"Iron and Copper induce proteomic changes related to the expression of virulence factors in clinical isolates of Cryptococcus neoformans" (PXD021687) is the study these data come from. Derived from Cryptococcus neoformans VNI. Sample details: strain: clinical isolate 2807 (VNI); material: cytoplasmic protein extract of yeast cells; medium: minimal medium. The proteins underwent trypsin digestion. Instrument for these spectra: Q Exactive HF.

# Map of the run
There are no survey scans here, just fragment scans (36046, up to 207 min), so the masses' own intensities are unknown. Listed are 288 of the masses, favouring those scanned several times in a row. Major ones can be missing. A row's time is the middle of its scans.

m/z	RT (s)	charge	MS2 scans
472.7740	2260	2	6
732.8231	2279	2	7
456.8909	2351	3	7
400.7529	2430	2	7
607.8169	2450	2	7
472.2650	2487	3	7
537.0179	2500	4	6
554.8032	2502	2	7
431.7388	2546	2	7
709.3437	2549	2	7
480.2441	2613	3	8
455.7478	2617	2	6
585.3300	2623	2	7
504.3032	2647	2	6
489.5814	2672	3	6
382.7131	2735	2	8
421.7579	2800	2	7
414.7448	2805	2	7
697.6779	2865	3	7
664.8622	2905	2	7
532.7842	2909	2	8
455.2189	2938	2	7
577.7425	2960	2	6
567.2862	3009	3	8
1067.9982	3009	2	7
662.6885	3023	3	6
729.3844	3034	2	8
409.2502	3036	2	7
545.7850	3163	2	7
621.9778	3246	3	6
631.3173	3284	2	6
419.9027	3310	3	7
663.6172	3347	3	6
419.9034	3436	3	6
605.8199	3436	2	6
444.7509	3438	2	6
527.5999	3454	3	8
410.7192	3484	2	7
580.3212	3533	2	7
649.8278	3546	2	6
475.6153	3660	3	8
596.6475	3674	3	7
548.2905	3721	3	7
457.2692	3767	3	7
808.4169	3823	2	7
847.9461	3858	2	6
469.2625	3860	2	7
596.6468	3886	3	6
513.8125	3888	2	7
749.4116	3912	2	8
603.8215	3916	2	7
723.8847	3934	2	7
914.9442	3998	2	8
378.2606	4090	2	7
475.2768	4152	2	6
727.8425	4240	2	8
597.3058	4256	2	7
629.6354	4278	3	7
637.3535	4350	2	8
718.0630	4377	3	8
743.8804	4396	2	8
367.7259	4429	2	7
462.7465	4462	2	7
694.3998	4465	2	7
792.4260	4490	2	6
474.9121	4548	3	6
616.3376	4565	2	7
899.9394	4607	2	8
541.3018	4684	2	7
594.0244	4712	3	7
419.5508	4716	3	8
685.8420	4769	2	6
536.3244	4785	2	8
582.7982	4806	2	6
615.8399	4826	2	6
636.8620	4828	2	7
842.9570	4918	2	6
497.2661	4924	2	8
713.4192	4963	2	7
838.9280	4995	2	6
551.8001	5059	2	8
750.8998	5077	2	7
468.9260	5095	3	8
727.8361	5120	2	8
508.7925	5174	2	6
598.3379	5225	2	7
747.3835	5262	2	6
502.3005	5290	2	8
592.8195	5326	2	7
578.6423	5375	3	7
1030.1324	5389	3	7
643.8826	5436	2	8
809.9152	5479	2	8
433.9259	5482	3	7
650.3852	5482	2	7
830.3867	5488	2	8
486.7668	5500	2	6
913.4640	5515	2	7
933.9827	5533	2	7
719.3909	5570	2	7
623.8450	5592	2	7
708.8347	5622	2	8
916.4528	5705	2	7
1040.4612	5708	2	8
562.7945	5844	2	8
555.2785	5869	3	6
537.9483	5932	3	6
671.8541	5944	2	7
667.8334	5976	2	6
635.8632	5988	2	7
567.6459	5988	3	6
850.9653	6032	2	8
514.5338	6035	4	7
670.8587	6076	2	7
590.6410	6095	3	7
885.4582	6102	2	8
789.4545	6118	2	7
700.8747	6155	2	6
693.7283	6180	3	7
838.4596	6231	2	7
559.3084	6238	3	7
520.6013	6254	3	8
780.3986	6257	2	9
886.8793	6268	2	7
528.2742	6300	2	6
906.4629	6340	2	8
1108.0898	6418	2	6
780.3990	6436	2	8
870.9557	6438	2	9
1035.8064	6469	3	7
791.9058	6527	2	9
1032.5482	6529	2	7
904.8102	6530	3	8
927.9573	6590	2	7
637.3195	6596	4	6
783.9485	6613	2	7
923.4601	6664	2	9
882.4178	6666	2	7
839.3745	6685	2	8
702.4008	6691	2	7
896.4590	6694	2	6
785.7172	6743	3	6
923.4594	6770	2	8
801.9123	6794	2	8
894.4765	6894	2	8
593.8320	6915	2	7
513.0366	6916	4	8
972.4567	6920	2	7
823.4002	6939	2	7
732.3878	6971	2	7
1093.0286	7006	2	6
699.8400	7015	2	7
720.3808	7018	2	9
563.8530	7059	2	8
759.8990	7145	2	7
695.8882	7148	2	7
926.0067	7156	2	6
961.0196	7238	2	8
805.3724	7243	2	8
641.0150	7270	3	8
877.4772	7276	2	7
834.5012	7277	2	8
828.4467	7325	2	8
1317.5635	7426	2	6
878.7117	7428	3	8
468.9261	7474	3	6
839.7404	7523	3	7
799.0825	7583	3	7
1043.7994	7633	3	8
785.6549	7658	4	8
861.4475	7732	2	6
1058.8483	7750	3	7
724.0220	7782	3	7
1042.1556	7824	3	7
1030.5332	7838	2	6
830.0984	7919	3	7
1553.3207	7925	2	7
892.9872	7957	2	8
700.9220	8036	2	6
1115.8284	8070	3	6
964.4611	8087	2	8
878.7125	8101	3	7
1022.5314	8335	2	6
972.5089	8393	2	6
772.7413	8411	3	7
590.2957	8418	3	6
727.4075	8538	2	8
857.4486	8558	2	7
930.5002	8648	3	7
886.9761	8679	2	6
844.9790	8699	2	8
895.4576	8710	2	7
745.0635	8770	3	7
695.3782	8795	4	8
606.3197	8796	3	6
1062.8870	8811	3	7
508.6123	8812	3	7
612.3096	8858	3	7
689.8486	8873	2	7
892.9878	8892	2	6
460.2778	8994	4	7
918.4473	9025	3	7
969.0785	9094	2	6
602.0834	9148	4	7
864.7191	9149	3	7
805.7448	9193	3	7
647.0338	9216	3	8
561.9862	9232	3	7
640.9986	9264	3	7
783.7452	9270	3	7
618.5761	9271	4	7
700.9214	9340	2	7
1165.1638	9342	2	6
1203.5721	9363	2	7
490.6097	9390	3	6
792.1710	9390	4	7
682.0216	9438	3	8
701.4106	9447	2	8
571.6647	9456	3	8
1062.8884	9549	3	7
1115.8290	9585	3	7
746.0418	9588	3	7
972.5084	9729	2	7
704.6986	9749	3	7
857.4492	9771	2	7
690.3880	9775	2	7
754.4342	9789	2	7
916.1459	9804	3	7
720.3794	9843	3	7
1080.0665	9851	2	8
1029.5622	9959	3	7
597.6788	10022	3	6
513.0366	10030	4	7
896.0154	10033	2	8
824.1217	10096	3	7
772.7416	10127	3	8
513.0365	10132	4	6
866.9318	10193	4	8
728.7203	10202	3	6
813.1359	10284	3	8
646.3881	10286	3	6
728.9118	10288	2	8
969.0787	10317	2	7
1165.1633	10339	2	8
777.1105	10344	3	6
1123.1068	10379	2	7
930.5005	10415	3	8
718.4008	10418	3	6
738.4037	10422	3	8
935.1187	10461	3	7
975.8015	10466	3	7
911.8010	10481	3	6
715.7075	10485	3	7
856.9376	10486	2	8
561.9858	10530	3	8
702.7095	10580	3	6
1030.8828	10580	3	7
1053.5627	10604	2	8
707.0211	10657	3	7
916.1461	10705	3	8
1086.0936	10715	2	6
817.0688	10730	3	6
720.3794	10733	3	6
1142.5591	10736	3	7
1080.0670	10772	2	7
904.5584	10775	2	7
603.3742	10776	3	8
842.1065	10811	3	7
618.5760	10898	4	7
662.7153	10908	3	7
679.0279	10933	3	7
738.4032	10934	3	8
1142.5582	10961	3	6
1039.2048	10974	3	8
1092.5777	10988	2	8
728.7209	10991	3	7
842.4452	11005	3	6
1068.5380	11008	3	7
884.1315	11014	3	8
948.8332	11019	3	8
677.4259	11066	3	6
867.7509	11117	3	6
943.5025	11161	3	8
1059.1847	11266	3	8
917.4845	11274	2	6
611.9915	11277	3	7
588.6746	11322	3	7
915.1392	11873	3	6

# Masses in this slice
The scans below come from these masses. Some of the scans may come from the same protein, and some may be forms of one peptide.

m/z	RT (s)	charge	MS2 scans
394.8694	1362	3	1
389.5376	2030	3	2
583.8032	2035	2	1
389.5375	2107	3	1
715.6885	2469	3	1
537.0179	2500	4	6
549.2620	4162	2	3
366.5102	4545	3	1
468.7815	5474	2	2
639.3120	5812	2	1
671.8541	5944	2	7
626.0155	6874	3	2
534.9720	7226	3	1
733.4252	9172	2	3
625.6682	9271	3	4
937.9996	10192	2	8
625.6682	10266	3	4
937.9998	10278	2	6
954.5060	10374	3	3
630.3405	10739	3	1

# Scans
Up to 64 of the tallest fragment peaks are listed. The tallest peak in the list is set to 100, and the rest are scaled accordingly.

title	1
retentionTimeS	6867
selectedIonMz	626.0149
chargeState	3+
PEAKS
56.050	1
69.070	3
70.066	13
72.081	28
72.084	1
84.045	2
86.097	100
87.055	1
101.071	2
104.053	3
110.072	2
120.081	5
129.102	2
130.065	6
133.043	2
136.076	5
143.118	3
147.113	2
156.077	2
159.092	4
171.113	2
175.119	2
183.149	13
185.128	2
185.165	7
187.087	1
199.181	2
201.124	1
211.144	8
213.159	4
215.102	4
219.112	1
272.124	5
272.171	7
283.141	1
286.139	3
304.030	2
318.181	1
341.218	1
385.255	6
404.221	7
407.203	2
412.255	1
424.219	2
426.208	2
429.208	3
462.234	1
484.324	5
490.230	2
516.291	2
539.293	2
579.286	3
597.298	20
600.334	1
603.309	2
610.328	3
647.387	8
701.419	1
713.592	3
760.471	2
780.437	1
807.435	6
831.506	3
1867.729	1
Peak assignments: y4 429.21 | y6 597.30 | y8 807.44 | y8²⁺ 404.22 | b2 213.16 | b4 412.26 | b6 600.33 | y6-H2O 579.29 | a2 185.17 | internal-GI-CO 143.12 | internal-GI 171.11 | internal-IP-CO 183.15 | internal-IA 185.13 | internal-IP 211.14 | internal-PAHT 407.20 | internal-PIPAH 516.29 | imm(P) 70.07 | imm(V) 72.08 | imm(Q-NH3) 84.05 | imm(L/I) 86.10 | imm(Q) 101.07 | imm(H) 110.07 | imm(W) 159.09
ID: VIAQSTLWGIPIPAHTTA
How sure: more likely than not, 80%
Alternative assignments: none
Protein: 6-phosphogluconate dehydrogenase, decarboxylating (CNAG_07561, J9VI11), if the peptide is right

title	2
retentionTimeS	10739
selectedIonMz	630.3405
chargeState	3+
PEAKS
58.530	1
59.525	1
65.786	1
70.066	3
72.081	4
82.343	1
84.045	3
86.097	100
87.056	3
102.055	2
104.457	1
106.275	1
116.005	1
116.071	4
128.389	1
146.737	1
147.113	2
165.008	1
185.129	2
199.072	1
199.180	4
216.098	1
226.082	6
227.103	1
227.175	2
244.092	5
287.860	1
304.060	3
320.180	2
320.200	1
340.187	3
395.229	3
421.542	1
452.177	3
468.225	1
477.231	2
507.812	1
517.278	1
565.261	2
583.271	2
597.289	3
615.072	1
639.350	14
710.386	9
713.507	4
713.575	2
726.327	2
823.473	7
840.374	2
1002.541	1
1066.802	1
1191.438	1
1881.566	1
Peak assignments: y1 147.11 | y3 395.23 | y5 639.35 | y5²⁺ 320.18 | y6 710.39 | y7 823.47 | b2 244.09 | b5 583.27 | b6 726.33 | b7 840.37 | y2-NH3²⁺ 116.07 | b2-H2O 226.08 | b4-H2O 452.18 | b5-H2O 565.26 | a1 102.06 | a2 216.10 | internal-LA 185.13 | internal-LL-CO 199.18 | internal-PE 227.10 | internal-LL 227.18 | internal-PEL 340.19 | internal-PELE[+14.0157]N 597.29 | imm(P) 70.07 | imm(E-H2O) 84.05 | imm(L/I) 86.10 | imm(N) 87.06
ID: ENPELE[+14.0157]NLLLAPFFTK
How sure: highly likely, 90%
Alternative assignments: none
Protein: 6-phosphogluconate dehydrogenase, decarboxylating (CNAG_07561, J9VI11)

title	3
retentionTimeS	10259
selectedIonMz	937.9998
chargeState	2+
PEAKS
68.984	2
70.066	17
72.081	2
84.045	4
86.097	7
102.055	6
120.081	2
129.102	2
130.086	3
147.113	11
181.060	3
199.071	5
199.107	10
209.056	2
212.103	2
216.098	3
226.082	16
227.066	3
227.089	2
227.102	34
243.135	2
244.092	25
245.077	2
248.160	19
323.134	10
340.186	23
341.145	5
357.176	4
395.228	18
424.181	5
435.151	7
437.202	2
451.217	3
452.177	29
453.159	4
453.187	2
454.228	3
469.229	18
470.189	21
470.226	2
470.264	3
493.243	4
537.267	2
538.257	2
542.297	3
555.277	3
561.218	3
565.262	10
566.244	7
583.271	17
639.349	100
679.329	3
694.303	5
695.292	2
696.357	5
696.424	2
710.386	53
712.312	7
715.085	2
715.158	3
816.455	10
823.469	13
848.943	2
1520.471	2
Compared with scan 2, the neutral mass is about 14.01 Da lighter. The peaks in common include that scan's b2, b5, y1, y3, y5, y6 and y7. Shifted by that mass: that scan's b6 to 712.31.
Peak assignments: y1 147.11 | y2 248.16 | y3 395.23 | y4 542.30 | y5 639.35 | y6 710.39 | y7 823.47 | y14²⁺ 816.46 | b2 244.09 | b3 341.15 | b4 470.19 | b5 583.27 | b6 712.31 | y1-H2O 129.10 | y1-NH3 130.09 | b2-H2O 226.08 | b2-NH3 227.07 | b3-H2O 323.13 | b4-H2O 452.18 | b4-NH3 453.16 | b5-H2O 565.26 | b5-NH3 566.24 | b6-H2O 694.30 | b6-NH3 695.29 | a1 102.06 | a2 216.10 | a5 555.28 | internal-PE-CO 199.11 | internal-NP 212.10 | internal-PE 227.10 | internal-EL 243.14 | internal-PEL 340.19 | internal-LEN 357.18 | internal-NPEL 454.23 | internal-PELE 469.23 | internal-LENL 470.26 | internal-PFFT 493.24 | internal-PELENL 696.36 | imm(P) 70.07 | imm(E-H2O) 84.05 | imm(L/I) 86.10 | imm(F) 120.08
ID: ENPELENLLLAPFFTK
How sure: almost certain, 99%
Alternative assignments: none
Protein: 6-phosphogluconate dehydrogenase, decarboxylating (CNAG_07561, J9VI11)

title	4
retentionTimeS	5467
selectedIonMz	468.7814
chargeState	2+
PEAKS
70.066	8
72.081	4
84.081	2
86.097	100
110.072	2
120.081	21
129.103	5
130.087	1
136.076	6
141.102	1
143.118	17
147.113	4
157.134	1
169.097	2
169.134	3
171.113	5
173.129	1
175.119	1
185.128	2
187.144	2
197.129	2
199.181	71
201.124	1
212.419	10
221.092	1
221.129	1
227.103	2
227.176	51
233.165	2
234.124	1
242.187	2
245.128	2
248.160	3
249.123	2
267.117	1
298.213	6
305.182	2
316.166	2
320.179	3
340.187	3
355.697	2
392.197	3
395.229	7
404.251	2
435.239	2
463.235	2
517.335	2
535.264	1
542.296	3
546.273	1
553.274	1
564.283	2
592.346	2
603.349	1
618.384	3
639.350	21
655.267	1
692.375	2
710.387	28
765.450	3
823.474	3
Compared with scan 3, this peptide measures about 938.44 Da lighter. The peaks in common include scan 3's y1, y2, y3, y4, y5, y6 and y7.
Peak assignments: y1 147.11 | y2 248.16 | y3 395.23 | y4 542.30 | y5 639.35 | y5²⁺ 320.18 | y6 710.39 | y6²⁺ 355.70 | y7 823.47 | b2 227.18 | b3 298.21 | y1-H2O 129.10 | y1-NH3 130.09 | y6-H2O 692.38 | a2 199.18 | internal-AP-CO 141.10 | internal-LA-CO 157.13 | internal-AP 169.10 | internal-LA 185.13 | internal-FT-CO 221.13 | internal-PF 245.13 | internal-FT 249.12 | internal-APF 316.17 | internal-PFF 392.20 | internal-APFF 463.24 | imm(P) 70.07 | imm(K-NH3) 84.08 | imm(L/I) 86.10 | imm(F) 120.08
ID: LLAPFFTK
How sure: almost certain, 99%
Alternative assignments: none
Protein: 6-phosphogluconate dehydrogenase, decarboxylating (CNAG_07561, J9VI11)

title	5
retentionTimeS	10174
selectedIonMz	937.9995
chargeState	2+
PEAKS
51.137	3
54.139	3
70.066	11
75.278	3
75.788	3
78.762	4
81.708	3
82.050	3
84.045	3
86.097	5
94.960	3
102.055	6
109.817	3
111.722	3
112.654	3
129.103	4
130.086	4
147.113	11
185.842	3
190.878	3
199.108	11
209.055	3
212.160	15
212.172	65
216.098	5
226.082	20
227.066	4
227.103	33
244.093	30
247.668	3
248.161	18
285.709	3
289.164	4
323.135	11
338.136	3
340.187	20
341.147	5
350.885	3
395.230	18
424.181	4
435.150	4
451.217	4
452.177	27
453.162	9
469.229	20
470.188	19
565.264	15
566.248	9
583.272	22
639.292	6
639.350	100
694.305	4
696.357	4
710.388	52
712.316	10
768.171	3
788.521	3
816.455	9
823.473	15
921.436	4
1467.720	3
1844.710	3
The same precursor as scan 3. The peaks in common include that scan's b6, y1, y2, y3, y5, y6, y7 and y14²⁺.
Peak assignments: y1 147.11 | y2 248.16 | y3 395.23 | y5 639.35 | y6 710.39 | y7 823.47 | y14²⁺ 816.46 | b2 244.09 | b3 341.15 | b4 470.19 | b5 583.27 | b6 712.32 | y1-H2O 129.10 | y1-NH3 130.09 | b2-H2O 226.08 | b2-NH3 227.07 | b3-H2O 323.14 | b4-H2O 452.18 | b4-NH3 453.16 | b5-H2O 565.26 | b5-NH3 566.25 | b6-H2O 694.31 | b8-H2O 921.44 | a1 102.06 | a2 216.10 | internal-PE-CO 199.11 | internal-PE 227.10 | internal-PEL 340.19 | internal-PELE 469.23 | internal-PELENL 696.36 | imm(P) 70.07 | imm(E-H2O) 84.05 | imm(L/I) 86.10
ID: ENPELENLLLAPFFTK
How sure: almost certain, 99%
Alternative assignments: none
Protein: 6-phosphogluconate dehydrogenase, decarboxylating (CNAG_07561, J9VI11)

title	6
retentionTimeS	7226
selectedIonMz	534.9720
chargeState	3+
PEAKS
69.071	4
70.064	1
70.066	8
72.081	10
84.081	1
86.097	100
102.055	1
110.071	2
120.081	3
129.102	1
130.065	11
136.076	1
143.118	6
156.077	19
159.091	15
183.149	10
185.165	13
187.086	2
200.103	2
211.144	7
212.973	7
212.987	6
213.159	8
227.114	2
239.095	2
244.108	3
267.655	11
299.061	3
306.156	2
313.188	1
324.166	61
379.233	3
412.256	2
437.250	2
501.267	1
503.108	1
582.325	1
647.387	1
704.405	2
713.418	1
Peak assignments: y1 156.08 | y2 227.11 | y3 324.17 | y4 437.25 | y5²⁺ 267.66 | y6 647.39 | y7 704.41 | b2 213.16 | b4 412.26 | b7 713.42 | y3-H2O 306.16 | b6-H2O 582.33 | a2 185.17 | internal-IP-CO 183.15 | internal-AQ 200.10 | internal-IP 211.14 | internal-WG 244.11 | internal-IAQ 313.19 | internal-PIPA 379.23 | imm(P) 70.07 | imm(V) 72.08 | imm(L/I) 86.10 | imm(H) 110.07 | imm(W) 159.09
ID: VIAQSTLWGIPIPAH
How sure: almost certain, 99%
Alternative assignments: none
Protein: 6-phosphogluconate dehydrogenase, decarboxylating (CNAG_07561, J9VI11)

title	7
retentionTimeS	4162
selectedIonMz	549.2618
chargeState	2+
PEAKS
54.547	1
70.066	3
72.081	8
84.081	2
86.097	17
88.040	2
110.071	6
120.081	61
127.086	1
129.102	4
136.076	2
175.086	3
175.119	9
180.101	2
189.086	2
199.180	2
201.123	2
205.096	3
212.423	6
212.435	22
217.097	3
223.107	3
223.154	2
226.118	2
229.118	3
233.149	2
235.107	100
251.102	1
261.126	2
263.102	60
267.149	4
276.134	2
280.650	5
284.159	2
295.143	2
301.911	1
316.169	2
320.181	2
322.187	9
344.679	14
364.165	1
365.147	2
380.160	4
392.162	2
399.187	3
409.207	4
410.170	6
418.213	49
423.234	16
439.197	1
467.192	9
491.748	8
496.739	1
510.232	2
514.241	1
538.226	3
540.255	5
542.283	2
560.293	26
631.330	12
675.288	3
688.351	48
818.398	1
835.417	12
Peak assignments: y1 175.12 | y2 322.19 | y3 423.23 | y4 560.29 | y4²⁺ 280.65 | y5 631.33 | y5²⁺ 316.17 | y6 688.35 | y6²⁺ 344.68 | y7 835.42 | y7²⁺ 418.21 | y8²⁺ 491.75 | b2 263.10 | b3 410.17 | b4 467.19 | b5 538.23 | b6 675.29 | y4-H2O 542.28 | y7-NH3 818.40 | y7-H2O²⁺ 409.21 | b3-H2O 392.16 | a1 88.04 | a2 235.11 | a4 439.20 | a5 510.23 | prec-H2O²⁺ 540.26 | internal-FG 205.10 | internal-FF-CO 267.15 | internal-FGA 276.13 | internal-FF 295.14 | imm(H) 110.07 | imm(F) 120.08
ID: DFFGAHTFR
How sure: almost certain, 99%
Alternative assignments: none
Protein: 6-phosphogluconate dehydrogenase, decarboxylating (CNAG_07561, J9VI11)

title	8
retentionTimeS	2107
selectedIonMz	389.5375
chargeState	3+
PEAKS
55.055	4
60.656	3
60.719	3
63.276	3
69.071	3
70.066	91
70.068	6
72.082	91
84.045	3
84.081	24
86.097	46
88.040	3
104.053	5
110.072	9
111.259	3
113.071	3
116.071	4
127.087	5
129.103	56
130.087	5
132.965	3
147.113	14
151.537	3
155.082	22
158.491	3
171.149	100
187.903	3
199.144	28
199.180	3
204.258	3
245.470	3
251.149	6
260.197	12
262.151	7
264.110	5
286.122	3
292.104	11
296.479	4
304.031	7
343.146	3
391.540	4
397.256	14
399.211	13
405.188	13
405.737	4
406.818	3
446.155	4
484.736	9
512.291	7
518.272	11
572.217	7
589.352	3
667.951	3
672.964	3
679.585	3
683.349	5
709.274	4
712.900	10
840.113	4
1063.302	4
Peak assignments: y1 147.11 | y2 260.20 | y3 397.26 | y6 683.35 | y9²⁺ 484.74 | b2 199.14 | y1-H2O 129.10 | y1-NH3 130.09 | a2 171.15 | internal-PG-CO 127.09 | internal-PG 155.08 | internal-HL 251.15 | internal-PGM 286.12 | internal-PGMG 343.15 | internal-PGMGND 572.22 | imm(P) 70.07 | imm(V) 72.08 | imm(K-NH3) 84.08 | imm(L/I) 86.10 | imm(D) 88.04 | imm(M) 104.05 | imm(H) 110.07
ID: VVPGMGNDHLK
How sure: almost certain, 99%
Alternative assignments: none
Protein: 6-phosphogluconate dehydrogenase, decarboxylating (CNAG_07561, J9VI11)

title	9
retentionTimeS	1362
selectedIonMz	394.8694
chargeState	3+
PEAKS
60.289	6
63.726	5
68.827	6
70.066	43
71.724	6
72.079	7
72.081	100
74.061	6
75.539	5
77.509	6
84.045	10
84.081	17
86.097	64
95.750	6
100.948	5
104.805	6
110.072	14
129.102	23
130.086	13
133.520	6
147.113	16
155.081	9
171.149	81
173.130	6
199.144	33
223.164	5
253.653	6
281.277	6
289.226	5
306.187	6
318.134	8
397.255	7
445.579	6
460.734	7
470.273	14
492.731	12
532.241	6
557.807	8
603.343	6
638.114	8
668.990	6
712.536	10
Compared with scan 8, this peptide measures about 16.00 Da heavier. Shared peaks include scan 8's b2, y1 and y3. Moved by the same mass, divided by the ion's charge: scan 8's y9²⁺ to 492.73.
Peak assignments: y1 147.11 | y1²⁺ 74.06 | y3 397.26 | y9²⁺ 492.73 | b2 199.14 | y1-H2O 129.10 | y1-NH3 130.09 | y9-CH4SO²⁺ 460.73 | a2 171.15 | internal-PG 155.08 | imm(P) 70.07 | imm(V) 72.08 | imm(K-NH3) 84.08 | imm(L/I) 86.10 | imm(H) 110.07
ID: VVPGM[+15.9949]GNDHLK
How sure: highly likely, 90%
Alternative assignments: none
Protein: 6-phosphogluconate dehydrogenase, decarboxylating (CNAG_07561, J9VI11)

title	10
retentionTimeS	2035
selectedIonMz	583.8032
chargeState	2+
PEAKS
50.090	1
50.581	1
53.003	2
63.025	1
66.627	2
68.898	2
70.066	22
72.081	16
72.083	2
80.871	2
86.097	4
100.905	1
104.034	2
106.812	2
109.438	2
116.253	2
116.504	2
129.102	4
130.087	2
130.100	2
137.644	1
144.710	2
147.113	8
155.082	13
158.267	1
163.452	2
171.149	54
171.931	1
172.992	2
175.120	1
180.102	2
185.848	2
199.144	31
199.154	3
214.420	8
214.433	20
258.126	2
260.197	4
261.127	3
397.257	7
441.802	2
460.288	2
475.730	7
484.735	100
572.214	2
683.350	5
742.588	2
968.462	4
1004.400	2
The same neutral mass as scan 8, at another charge. The peaks in common include scan 8's b2, y1, y2, y3, y6 and y9²⁺.
Peak assignments: y1 147.11 | y2 260.20 | y3 397.26 | y6 683.35 | y9 968.46 | y9²⁺ 484.74 | b2 199.14 | y1-H2O 129.10 | y1-NH3 130.09 | y9-H2O²⁺ 475.73 | a2 171.15 | internal-PG 155.08 | internal-PGMGND 572.21 | imm(P) 70.07 | imm(V) 72.08 | imm(L/I) 86.10
ID: VVPGMGNDHLK
How sure: almost certain, 99%
Alternative assignments: none
Protein: 6-phosphogluconate dehydrogenase, decarboxylating (CNAG_07561, J9VI11)

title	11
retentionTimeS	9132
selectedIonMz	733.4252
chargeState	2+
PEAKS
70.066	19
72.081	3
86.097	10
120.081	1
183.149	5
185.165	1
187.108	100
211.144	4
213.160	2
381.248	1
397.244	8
Peak assignments: y2 187.11 | y4 397.24 | b2 213.16 | a2 185.17 | internal-IP-CO 183.15 | internal-IP 211.14 | internal-GIPI 381.25 | imm(P) 70.07 | imm(V) 72.08 | imm(L/I) 86.10
ID: VIAQSTLWGIPIPA
How sure: about even, 60%
Alternative assignments: none
Protein: 6-phosphogluconate dehydrogenase, decarboxylating (CNAG_07561, J9VI11), if the peptide is right

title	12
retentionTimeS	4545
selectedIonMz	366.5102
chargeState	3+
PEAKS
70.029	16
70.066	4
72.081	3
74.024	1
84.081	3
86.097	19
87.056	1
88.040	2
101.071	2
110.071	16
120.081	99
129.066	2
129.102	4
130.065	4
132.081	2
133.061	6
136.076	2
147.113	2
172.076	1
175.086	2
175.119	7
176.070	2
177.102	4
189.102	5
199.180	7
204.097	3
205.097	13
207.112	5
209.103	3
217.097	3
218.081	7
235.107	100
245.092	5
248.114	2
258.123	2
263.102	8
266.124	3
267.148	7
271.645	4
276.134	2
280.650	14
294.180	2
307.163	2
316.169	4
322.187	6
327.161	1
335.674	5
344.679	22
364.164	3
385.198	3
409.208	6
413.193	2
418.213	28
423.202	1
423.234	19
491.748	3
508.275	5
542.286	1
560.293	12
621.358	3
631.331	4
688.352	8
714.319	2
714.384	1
Same neutral mass as scan 7, in a different charge state, but 6 min later. The peaks in common include scan 7's y4, y4²⁺, y5, y5²⁺, y6, y6²⁺, y7²⁺ and y8²⁺.
Peak assignments: y1 175.12 | y2 322.19 | y3 423.23 | y4 560.29 | y4²⁺ 280.65 | y5 631.33 | y5²⁺ 316.17 | y6 688.35 | y6²⁺ 344.68 | y7²⁺ 418.21 | y8²⁺ 491.75 | b2 263.10 | y4-H2O 542.29 | y4-H2O²⁺ 271.65 | y5-H2O²⁺ 307.16 | y6-H2O²⁺ 335.67 | y7-H2O²⁺ 409.21 | b2-H2O 245.09 | a1 88.04 | a2 235.11 | internal-GA-CO 101.07 | internal-GA 129.07 | internal-FG-CO 177.10 | internal-FG 205.10 | internal-AH 209.10 | internal-GAH 266.12 | internal-FGA 276.13 | internal-FGAH 413.19 | internal-FFGA 423.20 | imm(H) 110.07 | imm(F) 120.08
ID: DFFGAHTFR
How sure: almost certain, 99%
Alternative assignments: none
Protein: 6-phosphogluconate dehydrogenase, decarboxylating (CNAG_07561, J9VI11)

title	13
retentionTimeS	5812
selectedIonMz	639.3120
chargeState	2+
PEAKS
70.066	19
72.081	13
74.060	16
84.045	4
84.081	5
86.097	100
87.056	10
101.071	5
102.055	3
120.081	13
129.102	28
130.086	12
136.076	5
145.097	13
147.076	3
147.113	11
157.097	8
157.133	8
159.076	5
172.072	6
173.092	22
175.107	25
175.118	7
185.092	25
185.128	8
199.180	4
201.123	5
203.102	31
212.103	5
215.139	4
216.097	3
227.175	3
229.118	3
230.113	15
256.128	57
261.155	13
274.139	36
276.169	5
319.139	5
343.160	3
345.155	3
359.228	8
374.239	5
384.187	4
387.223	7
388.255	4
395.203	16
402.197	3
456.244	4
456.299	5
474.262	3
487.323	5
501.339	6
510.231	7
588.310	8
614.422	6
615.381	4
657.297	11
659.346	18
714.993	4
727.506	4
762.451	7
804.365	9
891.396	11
Peak assignments: y1 175.12 | y3 395.20 | y4 510.23 | y5 657.30 | y6 804.37 | y7 891.40 | b2 203.10 | b3 274.14 | b4 387.22 | b2-H2O 185.09 | b3-H2O 256.13 | b5-H2O 456.24 | a1 74.06 | a2 175.11 | a4 359.23 | internal-TA-CO 145.10 | internal-AL-CO 157.13 | internal-TA 173.09 | internal-AL 185.13 | internal-LS 201.12 | imm(L/I) 86.10 | imm(F) 120.08 | imm(Y) 136.08
ID: TTALSFFDGYR
How sure: almost certain, 99%
Alternative assignments: none
Protein: 6-phosphogluconate dehydrogenase, decarboxylating (CNAG_07561, J9VI11)

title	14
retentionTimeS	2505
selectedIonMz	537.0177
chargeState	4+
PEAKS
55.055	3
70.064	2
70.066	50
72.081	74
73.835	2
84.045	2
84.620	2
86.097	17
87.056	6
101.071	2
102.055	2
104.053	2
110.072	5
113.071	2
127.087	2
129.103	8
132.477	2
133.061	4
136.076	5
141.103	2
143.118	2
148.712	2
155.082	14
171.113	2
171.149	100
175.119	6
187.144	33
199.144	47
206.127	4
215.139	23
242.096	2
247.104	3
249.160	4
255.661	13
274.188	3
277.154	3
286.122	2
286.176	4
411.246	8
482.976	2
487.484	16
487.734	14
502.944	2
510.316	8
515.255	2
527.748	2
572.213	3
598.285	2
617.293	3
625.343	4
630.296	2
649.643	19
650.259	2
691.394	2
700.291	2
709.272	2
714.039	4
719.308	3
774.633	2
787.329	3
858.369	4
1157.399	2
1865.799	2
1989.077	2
Peak assignments: y1 175.12 | y2 274.19 | y3 411.25 | y3²⁺ 206.13 | y4 510.32 | y4²⁺ 255.66 | y5 625.34 | y15³⁺ 598.29 | y16³⁺ 617.29 | y17³⁺ 649.64 | y17⁴⁺ 487.48 | b2 199.14 | a2 171.15 | internal-PG-CO 127.09 | internal-PG 155.08 | internal-PGM 286.12 | internal-PGMGND 572.21 | imm(P) 70.07 | imm(V) 72.08 | imm(E-H2O) 84.05 | imm(L/I) 86.10 | imm(N) 87.06 | imm(E) 102.06 | imm(M) 104.05 | imm(H) 110.07 | y17⁴⁺ isotope 487.73
ID: VVPGMGNDHLKENEDVHVR
How sure: highly likely, 90%
Alternative assignments: none
Protein: 6-phosphogluconate dehydrogenase, decarboxylating (CNAG_07561, J9VI11)

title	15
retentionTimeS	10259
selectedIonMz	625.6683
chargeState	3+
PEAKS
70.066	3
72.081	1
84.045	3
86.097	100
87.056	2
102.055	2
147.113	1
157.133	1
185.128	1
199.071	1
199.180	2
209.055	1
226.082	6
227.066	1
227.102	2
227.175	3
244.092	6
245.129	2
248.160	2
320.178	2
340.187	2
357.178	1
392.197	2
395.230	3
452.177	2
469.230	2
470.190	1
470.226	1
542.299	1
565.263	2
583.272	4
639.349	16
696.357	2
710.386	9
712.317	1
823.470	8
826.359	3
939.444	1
The same neutral mass as scan 5, at another charge. Recurring here: that scan's b5, b6, y1, y2, y3, y5, y6 and y7.
Peak assignments: y1 147.11 | y2 248.16 | y3 395.23 | y4 542.30 | y5 639.35 | y5²⁺ 320.18 | y6 710.39 | y7 823.47 | b2 244.09 | b4 470.19 | b5 583.27 | b6 712.32 | b7 826.36 | b8 939.44 | b2-H2O 226.08 | b2-NH3 227.07 | b4-H2O 452.18 | b5-H2O 565.26 | a1 102.06 | internal-LA-CO 157.13 | internal-LA 185.13 | internal-LL-CO 199.18 | internal-PE 227.10 | internal-LL 227.18 | internal-PF 245.13 | internal-PEL 340.19 | internal-LEN 357.18 | internal-PFF 392.20 | internal-PELE 469.23 | internal-PELENL 696.36 | imm(P) 70.07 | imm(E-H2O) 84.05 | imm(L/I) 86.10 | imm(N) 87.06
ID: ENPELENLLLAPFFTK
How sure: almost certain, 99%
Alternative assignments: none
Protein: 6-phosphogluconate dehydrogenase, decarboxylating (CNAG_07561, J9VI11)

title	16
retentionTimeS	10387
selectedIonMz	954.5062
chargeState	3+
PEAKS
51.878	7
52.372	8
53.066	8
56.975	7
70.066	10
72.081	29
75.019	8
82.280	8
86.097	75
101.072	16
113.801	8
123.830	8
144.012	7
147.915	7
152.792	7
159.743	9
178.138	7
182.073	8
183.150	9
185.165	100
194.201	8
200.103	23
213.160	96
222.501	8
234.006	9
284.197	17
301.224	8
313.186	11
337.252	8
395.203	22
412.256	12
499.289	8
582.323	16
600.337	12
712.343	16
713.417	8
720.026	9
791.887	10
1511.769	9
Relative to scan 6, the neutral mass is about 1258.60 Da heavier. Recurring here: that scan's b2, b4 and b7.
Peak assignments: y3 395.20 | y14²⁺ 791.89 | b2 213.16 | b3 284.20 | b4 412.26 | b5 499.29 | b6 600.34 | b7 713.42 | b6-H2O 582.32 | a2 185.17 | internal-AQ 200.10 | internal-IAQ 313.19 | imm(P) 70.07 | imm(V) 72.08 | imm(L/I) 86.10 | imm(Q) 101.07
ID: VIAQSTLWGIPIPAHTTALSFFDGYR
How sure: highly likely, 90%
Alternative assignments: none
Protein: 6-phosphogluconate dehydrogenase, decarboxylating (CNAG_07561, J9VI11)

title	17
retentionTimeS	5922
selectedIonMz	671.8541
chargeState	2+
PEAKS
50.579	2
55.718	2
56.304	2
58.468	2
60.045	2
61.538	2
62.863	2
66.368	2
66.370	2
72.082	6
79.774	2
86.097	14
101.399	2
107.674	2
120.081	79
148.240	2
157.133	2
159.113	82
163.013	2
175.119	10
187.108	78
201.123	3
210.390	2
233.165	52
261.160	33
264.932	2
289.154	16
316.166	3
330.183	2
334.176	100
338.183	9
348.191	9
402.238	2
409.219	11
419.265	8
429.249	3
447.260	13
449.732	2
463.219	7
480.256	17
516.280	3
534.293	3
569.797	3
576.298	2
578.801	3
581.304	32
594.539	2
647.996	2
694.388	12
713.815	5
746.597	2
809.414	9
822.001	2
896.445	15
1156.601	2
Peak assignments: y1 175.12 | y2 338.18 | y3 409.22 | y4 480.26 | y5 581.30 | y6 694.39 | y7 809.41 | y8 896.45 | y10 1156.60 | y10²⁺ 578.80 | b2 187.11 | b3 334.18 | b4 447.26 | b5 534.29 | y10-H2O²⁺ 569.80 | b3-H2O 316.17 | b4-H2O 429.25 | b5-H2O 516.28 | a1 60.05 | a2 159.11 | a4 419.27 | internal-LS 201.12 | internal-FL-CO 233.17 | internal-FL 261.16 | internal-FLS-H2O 330.18 | internal-FLS 348.19 | internal-FLSD 463.22 | imm(V) 72.08 | imm(L/I) 86.10 | imm(F) 120.08
ID: SVFLSDITAAYR
How sure: almost certain, 99%
Alternative assignments: none
Protein: 6-phosphogluconate dehydrogenase, decarboxylating (CNAG_07561, J9VI11)

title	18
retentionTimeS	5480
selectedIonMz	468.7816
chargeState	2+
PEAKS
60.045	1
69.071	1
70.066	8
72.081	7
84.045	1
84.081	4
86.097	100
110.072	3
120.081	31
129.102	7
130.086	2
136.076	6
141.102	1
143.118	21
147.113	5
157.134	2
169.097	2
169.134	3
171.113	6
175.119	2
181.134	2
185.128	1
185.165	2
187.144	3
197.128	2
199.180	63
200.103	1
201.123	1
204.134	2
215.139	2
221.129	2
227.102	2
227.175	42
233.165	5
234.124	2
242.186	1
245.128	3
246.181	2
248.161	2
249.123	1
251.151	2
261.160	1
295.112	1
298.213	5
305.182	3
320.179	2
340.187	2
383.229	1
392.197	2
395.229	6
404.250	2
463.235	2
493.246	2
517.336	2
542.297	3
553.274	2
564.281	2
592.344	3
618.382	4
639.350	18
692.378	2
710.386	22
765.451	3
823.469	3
The same precursor as scan 4 and at about the same time. Recurring here: scan 4's y1, y2, y3, y4, y5, y5²⁺, y6 and y7.
Peak assignments: y1 147.11 | y2 248.16 | y3 395.23 | y4 542.30 | y5 639.35 | y5²⁺ 320.18 | y6 710.39 | y7 823.47 | b2 227.18 | b3 298.21 | y1-H2O 129.10 | y1-NH3 130.09 | y6-H2O 692.38 | a2 199.18 | internal-AP-CO 141.10 | internal-LA-CO 157.13 | internal-AP 169.10 | internal-LA 185.13 | internal-FT-CO 221.13 | internal-PF 245.13 | internal-FT 249.12 | internal-PFF 392.20 | internal-APFF 463.24 | internal-PFFT 493.25 | imm(P) 70.07 | imm(K-NH3) 84.08 | imm(L/I) 86.10 | imm(F) 120.08
ID: LLAPFFTK
How sure: almost certain, 99%
Alternative assignments: none
Protein: 6-phosphogluconate dehydrogenase, decarboxylating (CNAG_07561, J9VI11)

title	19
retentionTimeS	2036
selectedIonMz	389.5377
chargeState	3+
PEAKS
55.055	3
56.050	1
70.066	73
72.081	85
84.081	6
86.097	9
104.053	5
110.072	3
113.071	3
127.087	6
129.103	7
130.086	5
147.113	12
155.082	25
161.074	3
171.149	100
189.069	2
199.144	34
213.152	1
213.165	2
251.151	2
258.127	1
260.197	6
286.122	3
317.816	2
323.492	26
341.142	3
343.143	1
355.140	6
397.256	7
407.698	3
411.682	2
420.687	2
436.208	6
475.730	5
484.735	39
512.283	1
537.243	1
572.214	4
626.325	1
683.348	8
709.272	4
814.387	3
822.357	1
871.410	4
The same neutral mass as scan 10, at another charge and at about the same time. The peaks in common include scan 10's b2, y1, y2, y3, y6 and y9²⁺.
Peak assignments: y1 147.11 | y2 260.20 | y3 397.26 | y4 512.28 | y5 626.33 | y6 683.35 | y7 814.39 | y7²⁺ 407.70 | y8 871.41 | y8²⁺ 436.21 | y9²⁺ 484.74 | y9³⁺ 323.49 | b2 199.14 | y1-H2O 129.10 | y1-NH3 130.09 | y9-H2O²⁺ 475.73 | a2 171.15 | internal-PG-CO 127.09 | internal-PG 155.08 | internal-GM-CO 161.07 | internal-GM 189.07 | internal-HL 251.15 | internal-PGM 286.12 | internal-PGMG 343.14 | internal-PGMGND 572.21 | imm(P) 70.07 | imm(V) 72.08 | imm(K-NH3) 84.08 | imm(L/I) 86.10 | imm(M) 104.05 | imm(H) 110.07
ID: VVPGMGNDHLK
How sure: almost certain, 99%
Alternative assignments: none
Protein: 6-phosphogluconate dehydrogenase, decarboxylating (CNAG_07561, J9VI11)

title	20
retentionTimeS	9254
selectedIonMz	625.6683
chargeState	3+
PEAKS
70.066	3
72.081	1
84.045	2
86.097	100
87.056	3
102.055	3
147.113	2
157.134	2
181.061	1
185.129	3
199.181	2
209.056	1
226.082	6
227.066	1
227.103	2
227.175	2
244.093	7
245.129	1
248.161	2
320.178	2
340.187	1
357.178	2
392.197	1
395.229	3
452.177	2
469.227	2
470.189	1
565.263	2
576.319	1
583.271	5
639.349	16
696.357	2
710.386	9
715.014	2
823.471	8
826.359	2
The same precursor as scan 15, but 17 min earlier. The peaks in common include that scan's b7, y1, y2, y3, y5, y5²⁺, y6 and y7.
Peak assignments: y1 147.11 | y2 248.16 | y3 395.23 | y5 639.35 | y5²⁺ 320.18 | y6 710.39 | y7 823.47 | b2 244.09 | b4 470.19 | b5 583.27 | b7 826.36 | b2-H2O 226.08 | b2-NH3 227.07 | b4-H2O 452.18 | b5-H2O 565.26 | a1 102.06 | internal-LA-CO 157.13 | internal-LA 185.13 | internal-LL-CO 199.18 | internal-PE 227.10 | internal-LL 227.18 | internal-PF 245.13 | internal-PEL 340.19 | internal-LEN 357.18 | internal-PFF 392.20 | internal-PELE 469.23 | internal-PELENL 696.36 | imm(P) 70.07 | imm(E-H2O) 84.05 | imm(L/I) 86.10 | imm(N) 87.06
ID: ENPELENLLLAPFFTK
How sure: almost certain, 99%
Alternative assignments: none
Protein: 6-phosphogluconate dehydrogenase, decarboxylating (CNAG_07561, J9VI11)

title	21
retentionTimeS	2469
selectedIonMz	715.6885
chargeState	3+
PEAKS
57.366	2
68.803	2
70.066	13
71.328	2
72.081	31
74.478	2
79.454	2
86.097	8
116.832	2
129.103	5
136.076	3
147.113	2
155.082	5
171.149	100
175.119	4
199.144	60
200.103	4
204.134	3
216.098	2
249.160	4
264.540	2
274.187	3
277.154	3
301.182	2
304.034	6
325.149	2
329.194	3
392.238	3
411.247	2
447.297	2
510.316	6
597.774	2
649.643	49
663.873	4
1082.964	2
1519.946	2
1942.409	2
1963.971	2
Same neutral mass as scan 14, at another charge. Shared peaks include scan 14's b2, y1, y2, y3, y4 and y17³⁺.
Peak assignments: y1 175.12 | y2 274.19 | y3 411.25 | y4 510.32 | y17³⁺ 649.64 | b2 199.14 | a2 171.15 | internal-PG 155.08 | imm(P) 70.07 | imm(V) 72.08 | imm(L/I) 86.10
ID: VVPGMGNDHLKENEDVHVR
How sure: highly likely, 90%
Alternative assignments: none
Protein: 6-phosphogluconate dehydrogenase, decarboxylating (CNAG_07561, J9VI11)

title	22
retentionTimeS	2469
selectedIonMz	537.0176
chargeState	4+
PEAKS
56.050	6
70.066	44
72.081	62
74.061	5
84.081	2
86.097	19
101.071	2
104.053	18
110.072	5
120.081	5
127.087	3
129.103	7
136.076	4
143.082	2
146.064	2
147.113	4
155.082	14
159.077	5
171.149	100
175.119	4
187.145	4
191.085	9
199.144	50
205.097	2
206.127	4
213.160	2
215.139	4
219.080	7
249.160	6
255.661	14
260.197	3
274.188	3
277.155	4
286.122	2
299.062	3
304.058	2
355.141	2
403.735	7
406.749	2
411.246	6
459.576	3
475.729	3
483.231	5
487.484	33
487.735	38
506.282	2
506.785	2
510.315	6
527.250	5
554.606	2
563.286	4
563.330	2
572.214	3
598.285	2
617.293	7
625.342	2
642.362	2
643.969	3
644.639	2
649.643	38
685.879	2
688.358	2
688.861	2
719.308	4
The same precursor as scan 14. The peaks in common include that scan's y3²⁺, y4, y4²⁺, y5, y15³⁺, y16³⁺, y17³⁺ and y17⁴⁺.
Peak assignments: y1 175.12 | y2 274.19 | y3 411.25 | y3²⁺ 206.13 | y4 510.32 | y4²⁺ 255.66 | y5 625.34 | y9²⁺ 563.29 | y11²⁺ 688.36 | y14³⁺ 554.61 | y15³⁺ 598.29 | y16³⁺ 617.29 | y17³⁺ 649.64 | y17⁴⁺ 487.48 | b2 199.14 | a2 171.15 | internal-PG-CO 127.09 | internal-PG 155.08 | internal-PGM 286.12 | internal-PGMGND 572.21 | imm(P) 70.07 | imm(V) 72.08 | imm(K-NH3) 84.08 | imm(L/I) 86.10 | imm(M) 104.05 | imm(H) 110.07 | y17⁴⁺ isotope 487.74 | y11²⁺ isotope 688.86
ID: VVPGMGNDHLKENEDVHVR
How sure: almost certain, 99%
Alternative assignments: none
Protein: 6-phosphogluconate dehydrogenase, decarboxylating (CNAG_07561, J9VI11)

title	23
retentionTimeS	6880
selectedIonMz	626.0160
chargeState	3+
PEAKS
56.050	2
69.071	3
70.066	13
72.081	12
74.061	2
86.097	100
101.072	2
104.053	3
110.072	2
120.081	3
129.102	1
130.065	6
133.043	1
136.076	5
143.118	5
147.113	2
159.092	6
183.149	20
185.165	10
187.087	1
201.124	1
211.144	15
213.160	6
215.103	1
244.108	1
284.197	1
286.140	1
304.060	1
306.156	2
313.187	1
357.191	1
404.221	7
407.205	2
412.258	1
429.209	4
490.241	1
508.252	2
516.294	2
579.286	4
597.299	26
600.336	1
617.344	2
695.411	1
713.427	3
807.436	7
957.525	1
Relative to scan 6, the neutral mass is about 273.13 Da heavier. Shared peaks include scan 6's b2 and b4. Moved by the same mass, divided by the ion's charge: scan 6's y1 to 429.21 (y4 here), y3 to 597.30 (y6 here), y5²⁺ to 404.22 (y8²⁺ here).
Peak assignments: y4 429.21 | y6 597.30 | y8 807.44 | y8²⁺ 404.22 | b2 213.16 | b3 284.20 | b4 412.26 | b6 600.34 | y6-H2O 579.29 | b7-H2O 695.41 | a2 185.17 | internal-IP-CO 183.15 | internal-IP 211.14 | internal-WG 244.11 | internal-PAH 306.16 | internal-IAQ 313.19 | internal-LWG 357.19 | internal-PAHT 407.21 | internal-PAHTT 508.25 | internal-PIPAH 516.29 | internal-PIPAHT 617.34 | imm(P) 70.07 | imm(V) 72.08 | imm(T) 74.06 | imm(L/I) 86.10 | imm(Q) 101.07 | imm(H) 110.07 | imm(W) 159.09
ID: VIAQSTLWGIPIPAHTTA
How sure: highly likely, 90%
Alternative assignments: none
Protein: 6-phosphogluconate dehydrogenase, decarboxylating (CNAG_07561, J9VI11)

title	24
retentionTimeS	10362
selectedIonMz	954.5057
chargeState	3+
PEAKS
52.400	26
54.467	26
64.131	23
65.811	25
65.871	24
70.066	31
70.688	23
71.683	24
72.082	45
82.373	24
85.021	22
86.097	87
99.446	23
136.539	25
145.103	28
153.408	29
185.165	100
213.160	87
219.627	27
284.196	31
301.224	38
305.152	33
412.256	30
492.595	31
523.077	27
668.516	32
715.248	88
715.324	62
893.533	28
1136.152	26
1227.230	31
Same precursor as scan 16 and at about the same time. Recurring here: that scan's b2, b3 and b4.
Peak assignments: b2 213.16 | b3 284.20 | b4 412.26 | a2 185.17 | imm(P) 70.07 | imm(V) 72.08 | imm(L/I) 86.10
ID: VIAQSTLWGIPIPAHTTALSFFDGYR
How sure: about even, 60%
Alternative assignments: none
Protein: 6-phosphogluconate dehydrogenase, decarboxylating (CNAG_07561, J9VI11), if the peptide is right

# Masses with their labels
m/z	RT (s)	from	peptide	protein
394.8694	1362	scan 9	VVPGM[+15.9949]GNDHLK	6-phosphogluconate dehydrogenase, decarboxylating (J9VI11)
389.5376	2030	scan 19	VVPGMGNDHLK	6-phosphogluconate dehydrogenase, decarboxylating (J9VI11)
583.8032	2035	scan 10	VVPGMGNDHLK	6-phosphogluconate dehydrogenase, decarboxylating (J9VI11)
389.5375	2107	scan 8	VVPGMGNDHLK	6-phosphogluconate dehydrogenase, decarboxylating (J9VI11)
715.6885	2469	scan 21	VVPGMGNDHLKENEDVHVR	6-phosphogluconate dehydrogenase, decarboxylating (J9VI11)
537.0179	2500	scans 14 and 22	VVPGMGNDHLKENEDVHVR	6-phosphogluconate dehydrogenase, decarboxylating (J9VI11)
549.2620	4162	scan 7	DFFGAHTFR	6-phosphogluconate dehydrogenase, decarboxylating (J9VI11)
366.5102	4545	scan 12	DFFGAHTFR	6-phosphogluconate dehydrogenase, decarboxylating (J9VI11)
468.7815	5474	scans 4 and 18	LLAPFFTK	6-phosphogluconate dehydrogenase, decarboxylating (J9VI11)
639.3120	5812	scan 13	TTALSFFDGYR	6-phosphogluconate dehydrogenase, decarboxylating (J9VI11)
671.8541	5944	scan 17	SVFLSDITAAYR	6-phosphogluconate dehydrogenase, decarboxylating (J9VI11)
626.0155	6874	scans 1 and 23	VIAQSTLWGIPIPAHTTA	6-phosphogluconate dehydrogenase, decarboxylating (J9VI11)
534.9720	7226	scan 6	VIAQSTLWGIPIPAH	6-phosphogluconate dehydrogenase, decarboxylating (J9VI11)
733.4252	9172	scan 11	VIAQSTLWGIPIPA (uncertain)	6-phosphogluconate dehydrogenase, decarboxylating (J9VI11), if the peptide is right
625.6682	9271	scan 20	ENPELENLLLAPFFTK	6-phosphogluconate dehydrogenase, decarboxylating (J9VI11)
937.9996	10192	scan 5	ENPELENLLLAPFFTK	6-phosphogluconate dehydrogenase, decarboxylating (J9VI11)
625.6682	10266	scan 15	ENPELENLLLAPFFTK	6-phosphogluconate dehydrogenase, decarboxylating (J9VI11)
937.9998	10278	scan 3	ENPELENLLLAPFFTK	6-phosphogluconate dehydrogenase, decarboxylating (J9VI11)
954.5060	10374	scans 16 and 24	VIAQSTLWGIPIPAHTTALSFFDGYR	6-phosphogluconate dehydrogenase, decarboxylating (J9VI11)
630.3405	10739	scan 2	ENPELE[+14.0157]NLLLAPFFTK	6-phosphogluconate dehydrogenase, decarboxylating (J9VI11)

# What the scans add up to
- Scans 2, 3, 4, 5, 6, 7, 8, 9, 10, 12, 13, 14, 15, 16, 17, 18, 19, 20, 21, 22 and 23: 10 peptides of 6-phosphogluconate dehydrogenase, decarboxylating (CNAG_07561, J9VI11). These scans cover residues 371-398, 410-435 and 449-476 of its 491 residues. Scans 1, 11 and 24 may belong here too.